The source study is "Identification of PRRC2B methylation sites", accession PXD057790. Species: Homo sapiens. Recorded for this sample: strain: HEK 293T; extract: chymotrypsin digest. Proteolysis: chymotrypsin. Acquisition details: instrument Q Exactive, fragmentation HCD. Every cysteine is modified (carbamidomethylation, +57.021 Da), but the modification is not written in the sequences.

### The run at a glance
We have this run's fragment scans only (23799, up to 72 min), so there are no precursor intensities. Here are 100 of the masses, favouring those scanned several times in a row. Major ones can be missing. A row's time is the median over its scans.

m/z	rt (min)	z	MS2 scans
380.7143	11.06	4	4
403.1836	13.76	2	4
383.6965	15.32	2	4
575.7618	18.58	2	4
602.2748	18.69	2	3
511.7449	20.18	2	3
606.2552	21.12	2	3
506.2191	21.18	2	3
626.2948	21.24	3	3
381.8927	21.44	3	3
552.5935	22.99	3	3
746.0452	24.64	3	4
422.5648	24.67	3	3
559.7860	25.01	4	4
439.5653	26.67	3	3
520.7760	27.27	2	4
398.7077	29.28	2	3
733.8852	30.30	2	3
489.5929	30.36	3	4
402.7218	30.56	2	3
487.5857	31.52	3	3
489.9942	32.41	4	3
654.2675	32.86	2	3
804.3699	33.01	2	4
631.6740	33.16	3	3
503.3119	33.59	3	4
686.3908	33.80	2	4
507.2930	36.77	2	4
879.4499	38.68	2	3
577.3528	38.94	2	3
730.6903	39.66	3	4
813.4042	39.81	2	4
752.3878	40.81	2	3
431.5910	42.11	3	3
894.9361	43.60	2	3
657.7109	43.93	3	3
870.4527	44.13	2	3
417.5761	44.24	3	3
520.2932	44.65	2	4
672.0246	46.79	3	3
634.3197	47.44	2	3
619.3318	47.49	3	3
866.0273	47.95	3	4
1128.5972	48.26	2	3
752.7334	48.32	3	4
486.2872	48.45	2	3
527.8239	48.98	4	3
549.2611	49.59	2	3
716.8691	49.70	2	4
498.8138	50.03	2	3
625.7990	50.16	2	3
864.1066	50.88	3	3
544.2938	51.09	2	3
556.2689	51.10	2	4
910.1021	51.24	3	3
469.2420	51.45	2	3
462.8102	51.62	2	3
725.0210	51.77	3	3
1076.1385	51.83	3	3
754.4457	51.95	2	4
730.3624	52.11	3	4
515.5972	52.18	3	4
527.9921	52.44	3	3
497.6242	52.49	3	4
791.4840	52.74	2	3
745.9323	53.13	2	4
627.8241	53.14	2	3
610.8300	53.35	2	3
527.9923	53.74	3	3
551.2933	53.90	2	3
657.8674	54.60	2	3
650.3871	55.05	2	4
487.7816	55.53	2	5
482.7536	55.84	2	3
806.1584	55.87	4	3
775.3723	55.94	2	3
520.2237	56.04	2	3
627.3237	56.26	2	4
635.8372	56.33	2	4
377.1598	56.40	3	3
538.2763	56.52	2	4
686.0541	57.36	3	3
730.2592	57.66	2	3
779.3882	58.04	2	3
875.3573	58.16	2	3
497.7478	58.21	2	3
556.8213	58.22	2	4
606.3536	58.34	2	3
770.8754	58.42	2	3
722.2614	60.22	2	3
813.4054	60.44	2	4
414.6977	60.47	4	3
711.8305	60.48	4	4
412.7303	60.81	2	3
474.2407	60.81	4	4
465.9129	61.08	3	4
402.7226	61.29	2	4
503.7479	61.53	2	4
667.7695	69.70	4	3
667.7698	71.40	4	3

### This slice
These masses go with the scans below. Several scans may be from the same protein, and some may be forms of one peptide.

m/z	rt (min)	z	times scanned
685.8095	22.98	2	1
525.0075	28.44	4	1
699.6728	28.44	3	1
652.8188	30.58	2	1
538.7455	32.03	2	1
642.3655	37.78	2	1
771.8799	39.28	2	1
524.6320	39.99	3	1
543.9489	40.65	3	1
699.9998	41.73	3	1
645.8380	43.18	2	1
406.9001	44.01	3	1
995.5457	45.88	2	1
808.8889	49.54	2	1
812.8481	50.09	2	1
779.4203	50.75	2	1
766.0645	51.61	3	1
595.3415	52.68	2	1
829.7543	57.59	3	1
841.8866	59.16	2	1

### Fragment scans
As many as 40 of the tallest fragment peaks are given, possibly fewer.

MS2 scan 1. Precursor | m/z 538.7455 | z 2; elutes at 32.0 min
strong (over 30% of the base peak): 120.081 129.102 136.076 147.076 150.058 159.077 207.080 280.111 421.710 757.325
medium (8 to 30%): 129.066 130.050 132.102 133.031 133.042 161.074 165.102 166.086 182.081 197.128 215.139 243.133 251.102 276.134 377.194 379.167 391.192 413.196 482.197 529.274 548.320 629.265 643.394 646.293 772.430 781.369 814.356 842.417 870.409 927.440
Putative peptide: FQTHDQIGM
Match probability: 99%
Close rivals: none
Protein: Regulator of nonsense transcripts 1 (UPF1, Q92900)
Assigned peaks: 120.081 -> imm. F, 150.058 -> y1, 207.080 -> y2, 276.134 -> b2, 379.167 -> b6(2+), 482.197 -> internal-QTHD, 629.265 -> b5, 757.325 -> b6, 842.417 -> a7, 870.409 -> b7, 927.440 -> b8

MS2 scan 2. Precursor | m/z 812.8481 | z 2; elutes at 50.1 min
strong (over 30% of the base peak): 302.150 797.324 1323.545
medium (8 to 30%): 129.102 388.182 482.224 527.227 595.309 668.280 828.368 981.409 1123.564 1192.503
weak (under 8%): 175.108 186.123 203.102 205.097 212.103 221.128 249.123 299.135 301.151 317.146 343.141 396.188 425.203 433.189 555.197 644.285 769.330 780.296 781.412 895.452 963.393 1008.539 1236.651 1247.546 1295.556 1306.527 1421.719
Putative peptide: HGDNMLEPSPNMPW
Match probability: 99%
Close rivals: none
Protein: Elongation factor 1-alpha 2 (EEF1A2, Q05639)
Assigned peaks: 205.097 -> y1, 212.103 -> internal-PN, 299.135 -> internal-SPN, 302.150 -> y2, 343.141 -> internal-PNM, 396.188 -> internal-PSPN, 433.189 -> y3, 527.227 -> internal-PSPNM, 555.197 -> b5, 644.285 -> y5, 668.280 -> b6, 769.330 -> a7, 780.296 -> b7-NH3, 797.324 -> b7, 828.368 -> y7, 963.393 -> b9-H2O, 981.409 -> b9, 1192.503 -> b11, 1295.556 -> a12, 1306.527 -> b12-NH3, 1323.545 -> b12
Apparently also in the isolation window: TTNALDLNSVLGKDY (2+, m/z 812.41): 203.102 -> b2, 317.146 -> b3, 388.182 -> b4, 425.203 -> y3, 482.224 -> y4, 595.309 -> y5, 781.412 -> y7, 895.452 -> y8, 1008.539 -> y9, 1123.564 -> y10, 1236.651 -> y11, 1421.719 -> y13

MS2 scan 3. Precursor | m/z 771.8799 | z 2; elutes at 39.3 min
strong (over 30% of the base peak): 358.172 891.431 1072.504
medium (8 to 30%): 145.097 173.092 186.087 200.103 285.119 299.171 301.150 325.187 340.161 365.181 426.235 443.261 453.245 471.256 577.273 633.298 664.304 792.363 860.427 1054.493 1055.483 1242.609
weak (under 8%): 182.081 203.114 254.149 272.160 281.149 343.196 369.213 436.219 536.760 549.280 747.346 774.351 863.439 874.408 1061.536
Putative peptide: TAQGLPDLNHSQVY
Match probability: 99%
Close rivals: none
Protein: Regulator of nonsense transcripts 1 (UPF1, Q92900)
Assigned peaks: 145.097 -> a2, 173.092 -> b2, 182.081 -> y1, 186.087 -> internal-QG, 200.103 -> internal-AQ, 281.149 -> y2, 299.171 -> internal-QGL, 301.150 -> b3, 340.161 -> b4-H2O, 358.172 -> b4, 443.261 -> a5, 453.245 -> b5-H2O, 471.256 -> b5, 536.760 -> y9(2+), 577.273 -> internal-PDLNH, 633.298 -> y5, 664.304 -> internal-PDLNHS, 747.346 -> y6, 860.427 -> y7, 1054.493 -> y9-H2O, 1055.483 -> y9-NH3, 1072.504 -> y9, 1242.609 -> y11

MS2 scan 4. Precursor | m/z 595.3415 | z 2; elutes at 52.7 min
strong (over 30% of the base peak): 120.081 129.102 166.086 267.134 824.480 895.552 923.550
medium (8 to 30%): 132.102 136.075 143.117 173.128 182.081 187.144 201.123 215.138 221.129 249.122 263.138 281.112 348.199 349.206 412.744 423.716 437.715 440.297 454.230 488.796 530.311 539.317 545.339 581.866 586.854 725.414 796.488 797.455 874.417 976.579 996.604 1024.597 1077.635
Putative peptide: GILRPGMVVTF
Match probability: 99%
Close rivals: none
Protein: Elongation factor 1-alpha 2 (EEF1A2, Q05639)
Assigned peaks: 120.081 -> imm. F, 143.117 -> a2, 166.086 -> y1, 173.128 -> internal-VT-CO, 201.123 -> internal-VT, 249.122 -> y2-H2O, 267.134 -> y2, 412.744 -> b8(2+), 440.297 -> b4, 725.414 -> b7, 796.488 -> a8, 824.480 -> b8, 895.552 -> a9, 923.550 -> b9, 996.604 -> a10, 1024.597 -> b10

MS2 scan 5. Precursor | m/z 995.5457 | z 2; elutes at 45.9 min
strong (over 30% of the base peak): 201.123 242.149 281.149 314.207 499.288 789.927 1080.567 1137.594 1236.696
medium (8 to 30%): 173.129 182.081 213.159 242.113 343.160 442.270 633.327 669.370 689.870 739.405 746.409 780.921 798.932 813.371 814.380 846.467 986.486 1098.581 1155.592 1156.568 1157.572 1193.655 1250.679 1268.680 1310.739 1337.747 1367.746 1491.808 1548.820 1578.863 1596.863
Putative peptide: SLIQGPPGTGKTVTSATIVY
Match probability: 90%
Close rivals: none
Protein: Regulator of nonsense transcripts 1 (UPF1, Q92900)
Assigned peaks: 173.129 -> a2, 182.081 -> y1, 201.123 -> b2, 213.159 -> internal-IV, 242.149 -> internal-IQ, 281.149 -> y2, 314.207 -> b3, 442.270 -> b4, 499.288 -> b5, 669.370 -> b14(2+), 739.405 -> b16-H2O(2+), 746.409 -> y15(2+), 789.927 -> b17-H2O(2+), 798.932 -> b17(2+), 846.467 -> b18-H2O(2+), 1236.696 -> b13, 1337.747 -> b14, 1491.808 -> y15, 1548.820 -> y16, 1578.863 -> b17-H2O, 1596.863 -> b17

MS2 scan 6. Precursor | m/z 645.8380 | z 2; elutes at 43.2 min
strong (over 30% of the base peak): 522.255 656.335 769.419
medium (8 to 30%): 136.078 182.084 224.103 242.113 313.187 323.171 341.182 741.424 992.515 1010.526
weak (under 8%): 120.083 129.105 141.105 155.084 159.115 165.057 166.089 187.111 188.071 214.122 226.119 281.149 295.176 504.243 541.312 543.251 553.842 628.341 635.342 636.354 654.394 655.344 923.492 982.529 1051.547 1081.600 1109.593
Putative peptide: DAREAIIPGSVY
Match probability: 99%
Close rivals: none
Protein: Regulator of nonsense transcripts 1 (UPF1, Q92900)
Assigned peaks: 136.078 -> imm. Y, 224.103 -> internal-PGS-H2O, 242.113 -> internal-PGS, 281.149 -> y2, 341.182 -> internal-PGSV, 504.243 -> y5-H2O, 522.255 -> y5, 543.251 -> b5, 628.341 -> a6, 635.342 -> y6, 656.335 -> b6, 741.424 -> a7, 769.419 -> b7, 923.492 -> b9, 982.529 -> a10, 992.515 -> b10-H2O, 1010.526 -> b10, 1081.600 -> a11, 1109.593 -> b11

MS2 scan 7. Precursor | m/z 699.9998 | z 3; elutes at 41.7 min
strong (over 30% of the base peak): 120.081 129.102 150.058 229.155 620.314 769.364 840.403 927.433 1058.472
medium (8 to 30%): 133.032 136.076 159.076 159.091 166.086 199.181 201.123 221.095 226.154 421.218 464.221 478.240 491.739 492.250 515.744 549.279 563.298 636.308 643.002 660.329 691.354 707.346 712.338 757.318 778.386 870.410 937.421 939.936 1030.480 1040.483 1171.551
Relative to scan 1, the neutral mass is about 1021.50 Da heavier. Shared peaks include scan 1's b6, b7, b8 and y1.
Putative peptide: FQTHDQIGMISAGPSHVAAM
Match probability: 99%
Close rivals: none
Protein: Regulator of nonsense transcripts 1 (UPF1, Q92900)
Assigned peaks: 120.081 -> imm. F, 150.058 -> y1, 159.076 -> internal-SA, 201.123 -> internal-IS, 221.095 -> y2, 421.218 -> internal-PSHV, 464.221 -> b8(2+), 712.338 -> y7, 757.318 -> b6, 769.364 -> y8, 840.403 -> y9, 870.410 -> b7, 927.433 -> b8, 1030.480 -> a9, 1058.472 -> b9, 1171.551 -> b10

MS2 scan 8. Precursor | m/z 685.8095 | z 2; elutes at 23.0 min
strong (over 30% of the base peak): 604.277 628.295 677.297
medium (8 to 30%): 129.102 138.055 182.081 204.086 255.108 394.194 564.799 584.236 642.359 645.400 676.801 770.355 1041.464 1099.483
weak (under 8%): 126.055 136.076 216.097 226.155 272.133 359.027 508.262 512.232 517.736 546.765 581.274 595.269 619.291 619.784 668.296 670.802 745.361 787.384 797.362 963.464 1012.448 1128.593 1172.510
Putative peptide: DRSSQGRPSSMY
Match probability: 99%
Close rivals: none
Protein: Regulator of nonsense transcripts 1 (UPF1, Q92900)
Assigned peaks: 136.076 -> imm. Y, 182.081 -> y1, 216.097 -> internal-SQ, 255.108 -> b2-NH3, 272.133 -> b2, 394.194 -> b7(2+), 584.236 -> y5, 595.269 -> b11(2+), 619.291 -> y11-H2O(2+), 619.784 -> y11-NH3(2+), 628.295 -> y11(2+), 676.801 -> parent-H2O(2+), 677.297 -> parent-NH3(2+), 770.355 -> b7-NH3, 787.384 -> b7, 797.362 -> y7, 1012.448 -> y9, 1041.464 -> b10-NH3, 1099.483 -> y10, 1172.510 -> b11-NH3

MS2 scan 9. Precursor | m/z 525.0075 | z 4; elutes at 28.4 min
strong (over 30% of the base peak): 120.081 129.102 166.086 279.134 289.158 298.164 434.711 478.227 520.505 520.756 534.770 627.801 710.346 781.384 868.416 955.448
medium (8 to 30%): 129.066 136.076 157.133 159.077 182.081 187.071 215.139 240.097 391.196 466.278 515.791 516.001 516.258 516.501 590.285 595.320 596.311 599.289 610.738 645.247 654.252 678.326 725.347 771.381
Putative peptide: QQLKDETGELSSADEKRY
Match probability: 99%
Close rivals: none
Protein: Regulator of nonsense transcripts 1 (UPF1, Q92900)
Assigned peaks: 136.076 -> imm. Y, 159.077 -> internal-TG, 182.081 -> y1, 187.071 -> internal-GE, 240.097 -> b2-NH3, 289.158 -> y4-H2O(2+), 298.164 -> y4(2+), 391.196 -> y6(2+), 434.711 -> y7(2+), 466.278 -> y3, 478.227 -> y8(2+), 520.505 -> parent-H2O(4+), 520.756 -> parent-NH3(4+), 534.770 -> y9(2+), 590.285 -> y10-H2O(2+), 595.320 -> y4, 599.289 -> y10(2+), 627.801 -> y11(2+), 678.326 -> y12(2+), 710.346 -> y5, 725.347 -> b6-NH3, 781.384 -> y6, 868.416 -> y7, 955.448 -> y8

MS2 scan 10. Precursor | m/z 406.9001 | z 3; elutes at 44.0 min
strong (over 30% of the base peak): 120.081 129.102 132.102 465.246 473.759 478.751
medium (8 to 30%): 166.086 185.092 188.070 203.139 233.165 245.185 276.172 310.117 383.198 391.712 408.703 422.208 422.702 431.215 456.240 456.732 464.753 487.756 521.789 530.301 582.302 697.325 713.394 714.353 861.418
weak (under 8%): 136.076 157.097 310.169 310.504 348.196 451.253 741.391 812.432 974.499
Putative peptide: QGREKDFIIL
Match probability: 85%
Close rivals: another sequence or form (15%)
Protein: Regulator of nonsense transcripts 1 (UPF1, Q92900)
Assigned peaks: 120.081 -> imm. F, 132.102 -> y1, 245.185 -> y2, 422.208 -> b7-H2O(2+), 422.702 -> b7-NH3(2+), 431.215 -> b7(2+), 478.751 -> b8-H2O(2+), 487.756 -> b8(2+), 582.302 -> b5-NH3, 697.325 -> b6-NH3, 714.353 -> b6, 861.418 -> b7, 974.499 -> b8

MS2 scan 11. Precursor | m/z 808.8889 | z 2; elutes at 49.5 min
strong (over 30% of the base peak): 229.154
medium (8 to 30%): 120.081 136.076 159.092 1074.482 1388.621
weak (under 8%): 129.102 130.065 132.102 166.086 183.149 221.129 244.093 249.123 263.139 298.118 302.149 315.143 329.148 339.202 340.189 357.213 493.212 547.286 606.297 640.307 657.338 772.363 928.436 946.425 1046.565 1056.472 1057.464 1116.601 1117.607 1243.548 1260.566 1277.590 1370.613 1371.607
Putative peptide: KDINWDSSQWQPL
Match probability: 99%
Close rivals: none
Protein: Regulator of nonsense transcripts 1 (UPF1, Q92900)
Assigned peaks: 132.102 -> y1, 159.092 -> imm. W, 229.154 -> y2, 315.143 -> internal-QW, 339.202 -> b3-H2O, 340.189 -> b3-NH3, 357.213 -> b3, 640.307 -> b5-NH3, 657.338 -> b5, 772.363 -> b6, 946.425 -> b8, 1056.472 -> b9-H2O, 1057.464 -> b9-NH3, 1074.482 -> b9, 1243.548 -> b10-NH3, 1260.566 -> b10, 1370.613 -> b11-H2O, 1371.607 -> b11-NH3, 1388.621 -> b11

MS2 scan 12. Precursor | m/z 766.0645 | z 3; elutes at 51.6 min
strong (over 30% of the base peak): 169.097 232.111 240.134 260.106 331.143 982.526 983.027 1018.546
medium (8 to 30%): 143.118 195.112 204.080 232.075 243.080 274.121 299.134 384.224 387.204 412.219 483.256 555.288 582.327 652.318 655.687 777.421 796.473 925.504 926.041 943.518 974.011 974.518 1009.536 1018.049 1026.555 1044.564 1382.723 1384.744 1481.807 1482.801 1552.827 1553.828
Putative peptide: VCAPSNIAVDQLTEKIHQTGL isolated at M+2
Match probability: 85%
Close rivals: another sequence or form (15%)
Protein: Regulator of nonsense transcripts 1 (UPF1, Q92900)
Assigned peaks: 232.111 -> a2, 260.106 -> b2, 299.134 -> internal-PSN, 331.143 -> b3, 412.219 -> internal-PSNI, 483.256 -> internal-PSNIA, 555.288 -> y5, 582.327 -> internal-PSNIAV, 796.473 -> y7, 925.504 -> y8, 974.011 -> y18-NH3(2+), 974.518 -> y18-NH3(2+) 13C, 982.526 -> y18(2+), 983.027 -> y18(2+) 13C, 1009.536 -> y9-NH3, 1018.049 -> y19(2+), 1018.546 -> y19(2+) 13C, 1026.555 -> y9, 1382.723 -> y12, 1481.807 -> y13, 1482.801 -> y13 13C, 1552.827 -> y14, 1553.828 -> y14 13C

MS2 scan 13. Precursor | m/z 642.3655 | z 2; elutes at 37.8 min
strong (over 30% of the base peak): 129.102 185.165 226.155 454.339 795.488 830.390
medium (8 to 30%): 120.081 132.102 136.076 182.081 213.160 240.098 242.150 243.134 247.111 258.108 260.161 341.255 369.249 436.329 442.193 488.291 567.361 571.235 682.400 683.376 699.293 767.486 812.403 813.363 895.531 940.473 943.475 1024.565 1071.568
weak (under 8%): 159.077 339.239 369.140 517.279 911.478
Putative peptide: LVKIPSEQEQL
Match probability: 99%
Close rivals: none
Protein: Regulator of nonsense transcripts 1 (UPF1, Q92900)
Assigned peaks: 132.102 -> y1, 185.165 -> a2, 213.160 -> b2, 240.098 -> internal-EQ-H2O, 242.150 -> y2-H2O, 243.134 -> y2-NH3, 258.108 -> internal-EQ, 260.161 -> y2, 339.239 -> internal-KIP, 341.255 -> b3, 436.329 -> b4-H2O, 442.193 -> internal-PSEQ, 454.339 -> b4, 571.235 -> internal-PSEQE, 699.293 -> internal-PSEQEQ, 813.363 -> y7-NH3, 830.390 -> y7, 895.531 -> b8, 943.475 -> y8, 1024.565 -> b9, 1071.568 -> y9

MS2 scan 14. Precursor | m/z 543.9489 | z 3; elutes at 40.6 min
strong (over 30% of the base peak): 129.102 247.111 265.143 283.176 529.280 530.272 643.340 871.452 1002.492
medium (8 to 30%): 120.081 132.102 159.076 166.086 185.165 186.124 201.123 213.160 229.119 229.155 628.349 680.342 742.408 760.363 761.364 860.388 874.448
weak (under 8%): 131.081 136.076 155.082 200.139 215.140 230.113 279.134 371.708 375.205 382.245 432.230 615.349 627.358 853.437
Putative peptide: KSGDAAIVEMVPGKPM
Match probability: 99%
Close rivals: none
Protein: Elongation factor 1-alpha 2 (EEF1A2, Q05639)
Assigned peaks: 155.082 -> internal-PG, 185.165 -> internal-IV-CO, 186.124 -> internal-GK, 201.123 -> internal-VE-CO, 213.160 -> internal-IV, 229.119 -> internal-VE, 230.113 -> b5(2+), 247.111 -> y2, 265.143 -> y5(2+), 283.176 -> internal-PGK, 371.708 -> b8(2+), 375.205 -> y3, 382.245 -> internal-VPGK, 432.230 -> y4, 529.280 -> y5, 615.349 -> a7, 628.349 -> y6, 643.340 -> b7, 742.408 -> b8, 853.437 -> b9-H2O, 871.452 -> b9, 1002.492 -> b10

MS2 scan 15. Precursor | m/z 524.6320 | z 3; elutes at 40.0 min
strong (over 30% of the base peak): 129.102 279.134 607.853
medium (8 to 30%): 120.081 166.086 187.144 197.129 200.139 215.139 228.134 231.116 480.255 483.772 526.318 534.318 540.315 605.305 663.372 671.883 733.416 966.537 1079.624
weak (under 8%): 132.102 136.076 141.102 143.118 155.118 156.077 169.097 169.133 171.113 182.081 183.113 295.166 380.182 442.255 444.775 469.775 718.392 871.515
Putative peptide: KAGAKPDQIGIITPY
Match probability: 99%
Close rivals: none
Protein: Regulator of nonsense transcripts 1 (UPF1, Q92900)
Assigned peaks: 120.081 -> b3-H2O(2+), 136.076 -> imm. Y, 143.118 -> internal-IG-CO, 171.113 -> internal-IG, 182.081 -> y1, 183.113 -> b2-NH3, 187.144 -> internal-IT-CO, 197.129 -> internal-IT-H2O, 200.139 -> b2, 215.139 -> internal-IT, 279.134 -> y2, 380.182 -> y3, 483.772 -> b10(2+), 540.315 -> b11(2+), 663.372 -> y6, 966.537 -> b10, 1079.624 -> b11

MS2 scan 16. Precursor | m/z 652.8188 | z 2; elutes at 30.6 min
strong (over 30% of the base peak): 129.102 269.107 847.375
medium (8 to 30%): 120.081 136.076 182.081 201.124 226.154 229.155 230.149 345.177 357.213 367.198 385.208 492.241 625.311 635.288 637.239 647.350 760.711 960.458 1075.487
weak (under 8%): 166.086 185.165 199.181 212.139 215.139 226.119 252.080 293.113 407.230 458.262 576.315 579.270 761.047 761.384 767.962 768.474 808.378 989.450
Putative peptide: TKDLPIHACSY
Match probability: 99%
Close rivals: none
Protein: Regulator of nonsense transcripts 1 (UPF1, Q92900)
Assigned peaks: 136.076 -> imm. Y, 182.081 -> y1, 212.139 -> b2-H2O, 230.149 -> b2, 345.177 -> b3, 357.213 -> internal-KDL, 458.262 -> b4, 579.270 -> internal-PIHAC, 637.239 -> y5, 847.375 -> y7, 960.458 -> y8, 1075.487 -> y9

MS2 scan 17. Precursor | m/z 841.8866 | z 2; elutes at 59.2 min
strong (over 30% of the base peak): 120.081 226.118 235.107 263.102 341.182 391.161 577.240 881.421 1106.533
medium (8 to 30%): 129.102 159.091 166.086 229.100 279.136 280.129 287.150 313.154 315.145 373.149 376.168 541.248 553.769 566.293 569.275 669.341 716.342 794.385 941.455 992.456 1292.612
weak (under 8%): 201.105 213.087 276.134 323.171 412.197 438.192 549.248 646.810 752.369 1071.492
Putative peptide: DFQWPQPDKPMFF
Match probability: 99%
Close rivals: none
Protein: Regulator of nonsense transcripts 1 (UPF1, Q92900)
Assigned peaks: 120.081 -> imm. F, 159.091 -> imm. W, 166.086 -> y1, 201.105 -> internal-PM-CO, 213.087 -> internal-PD, 226.118 -> internal-PQ, 229.100 -> internal-PM, 235.107 -> a2, 263.102 -> b2, 276.134 -> internal-FQ, 287.150 -> internal-QW-CO, 313.154 -> y2, 315.145 -> internal-QW, 323.171 -> internal-PQP, 341.182 -> internal-PDK, 373.149 -> b3-H2O, 376.168 -> internal-PMF, 391.161 -> b3, 412.197 -> internal-QWP, 541.248 -> y4, 549.248 -> a4, 553.769 -> y9(2+), 566.293 -> internal-PQPDK, 569.275 -> internal-PDKPM, 577.240 -> b4, 646.810 -> y10(2+), 669.341 -> y5, 716.342 -> internal-PDKPMF, 881.421 -> y7, 992.456 -> y8-NH3, 1106.533 -> y9, 1292.612 -> y10

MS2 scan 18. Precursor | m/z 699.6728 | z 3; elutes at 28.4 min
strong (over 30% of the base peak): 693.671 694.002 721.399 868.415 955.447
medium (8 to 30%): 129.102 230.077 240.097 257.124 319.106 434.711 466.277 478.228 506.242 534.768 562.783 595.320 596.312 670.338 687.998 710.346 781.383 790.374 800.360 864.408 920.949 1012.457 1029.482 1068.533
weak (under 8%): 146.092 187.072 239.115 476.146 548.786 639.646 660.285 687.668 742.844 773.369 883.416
The same neutral mass as scan 9, at another charge and at about the same time. Shared peaks include scan 9's y4, y5, y6, y7, y7(2+), y8, y8(2+) and y9(2+).
Putative peptide: QQLKDETGELSSADEKRY
Match probability: 99%
Close rivals: none
Protein: Regulator of nonsense transcripts 1 (UPF1, Q92900)
Assigned peaks: 187.072 -> internal-GE, 239.115 -> b2-H2O, 240.097 -> b2-NH3, 257.124 -> b2, 434.711 -> y7(2+), 466.277 -> y3, 478.228 -> y8(2+), 506.242 -> b9-H2O(2+), 534.768 -> y9(2+), 562.783 -> b10-H2O(2+), 595.320 -> y4, 693.671 -> parent-H2O(3+), 694.002 -> parent-NH3(3+), 710.346 -> y5, 742.844 -> y13(2+), 781.383 -> y6, 800.360 -> y14(2+), 864.408 -> y15(2+), 868.415 -> y7, 883.416 -> b8-NH3, 920.949 -> y16(2+), 955.447 -> y8, 1012.457 -> b9-NH3, 1029.482 -> b9, 1068.533 -> y9

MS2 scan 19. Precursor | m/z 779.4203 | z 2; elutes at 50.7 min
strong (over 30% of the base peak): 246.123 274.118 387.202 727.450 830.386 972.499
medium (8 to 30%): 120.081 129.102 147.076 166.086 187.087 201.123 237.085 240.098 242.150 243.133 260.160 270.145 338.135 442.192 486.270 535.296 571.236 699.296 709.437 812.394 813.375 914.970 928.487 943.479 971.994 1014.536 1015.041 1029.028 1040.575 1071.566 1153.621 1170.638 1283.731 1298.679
Putative peptide: SWLVKIPSEQEQL isolated at M+1
Match probability: 99%
Close rivals: none
Protein: Regulator of nonsense transcripts 1 (UPF1, Q92900)
Assigned peaks: 242.150 -> y2-H2O, 243.133 -> y2-NH3, 246.123 -> a2, 260.160 -> y2, 274.118 -> b2, 387.202 -> b3, 442.192 -> internal-PSEQ, 486.270 -> b4, 571.236 -> internal-PSEQE, 699.296 -> internal-PSEQEQ, 709.437 -> b6-H2O, 727.450 -> b6, 830.386 -> y7, 943.479 -> y8, 1040.575 -> b9, 1071.566 -> y9, 1170.638 -> y10, 1283.731 -> y11

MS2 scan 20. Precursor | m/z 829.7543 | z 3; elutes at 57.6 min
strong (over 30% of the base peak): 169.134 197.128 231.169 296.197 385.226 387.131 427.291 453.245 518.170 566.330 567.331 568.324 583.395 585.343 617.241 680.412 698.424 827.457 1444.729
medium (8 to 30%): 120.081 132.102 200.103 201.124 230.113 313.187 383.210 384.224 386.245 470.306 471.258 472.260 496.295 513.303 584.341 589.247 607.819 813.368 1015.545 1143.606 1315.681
Putative peptide: RSILIDESTQATEPECMVPVVL
Match probability: 99%
Close rivals: none
Protein: Regulator of nonsense transcripts 1 (UPF1, Q92900)
Assigned peaks: 132.102 -> y1, 231.169 -> y2, 296.197 -> internal-VPV, 387.131 -> internal-PEC, 427.291 -> y4, 470.306 -> b4, 518.170 -> internal-PECM, 583.395 -> b5, 607.819 -> b11(2+), 617.241 -> internal-PECMV, 680.412 -> b6-H2O, 698.424 -> b6, 827.457 -> b7, 1015.545 -> b9, 1143.606 -> b10, 1315.681 -> b12, 1444.729 -> b13

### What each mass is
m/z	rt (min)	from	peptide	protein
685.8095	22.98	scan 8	DRSSQGRPSSMY	UPF1
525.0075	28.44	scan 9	QQLKDETGELSSADEKRY	UPF1
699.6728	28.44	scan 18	QQLKDETGELSSADEKRY	UPF1
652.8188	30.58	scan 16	TKDLPIHACSY	UPF1
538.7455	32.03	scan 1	FQTHDQIGM	UPF1
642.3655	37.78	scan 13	LVKIPSEQEQL	UPF1
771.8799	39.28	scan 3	TAQGLPDLNHSQVY	UPF1
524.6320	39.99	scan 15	KAGAKPDQIGIITPY	UPF1
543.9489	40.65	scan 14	KSGDAAIVEMVPGKPM	EEF1A2
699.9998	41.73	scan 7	FQTHDQIGMISAGPSHVAAM	UPF1
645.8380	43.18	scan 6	DAREAIIPGSVY	UPF1
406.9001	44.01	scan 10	QGREKDFIIL	UPF1
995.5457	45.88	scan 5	SLIQGPPGTGKTVTSATIVY	UPF1
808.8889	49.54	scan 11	KDINWDSSQWQPL	UPF1
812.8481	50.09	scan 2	HGDNMLEPSPNMPW	EEF1A2
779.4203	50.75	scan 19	SWLVKIPSEQEQL isolated at M+1	UPF1
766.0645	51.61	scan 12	VCAPSNIAVDQLTEKIHQTGL isolated at M+2	UPF1
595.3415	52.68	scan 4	GILRPGMVVTF	EEF1A2
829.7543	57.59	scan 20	RSILIDESTQATEPECMVPVVL	UPF1
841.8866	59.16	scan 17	DFQWPQPDKPMFF	UPF1

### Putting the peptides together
- Scans 1, 3, 5, 6, 7, 8, 9, 10, 11, 12, 13, 15, 16, 17, 18, 19 and 20: 16 peptides of Regulator of nonsense transcripts 1 (UPF1, Q92900). These scans cover residues 115-125, 220-232, 240-252, 475-488, 499-518, 530-550, 589-606, 642-663, 747-759, 793-807, 841-850 and 947-990 of its 1129 residues.
- Scans 2, 4 and 14: 3 peptides of Elongation factor 1-alpha 2 (EEF1A2, Q05639). These scans cover residues 197-210, 270-280 and 395-410 of its 463 residues.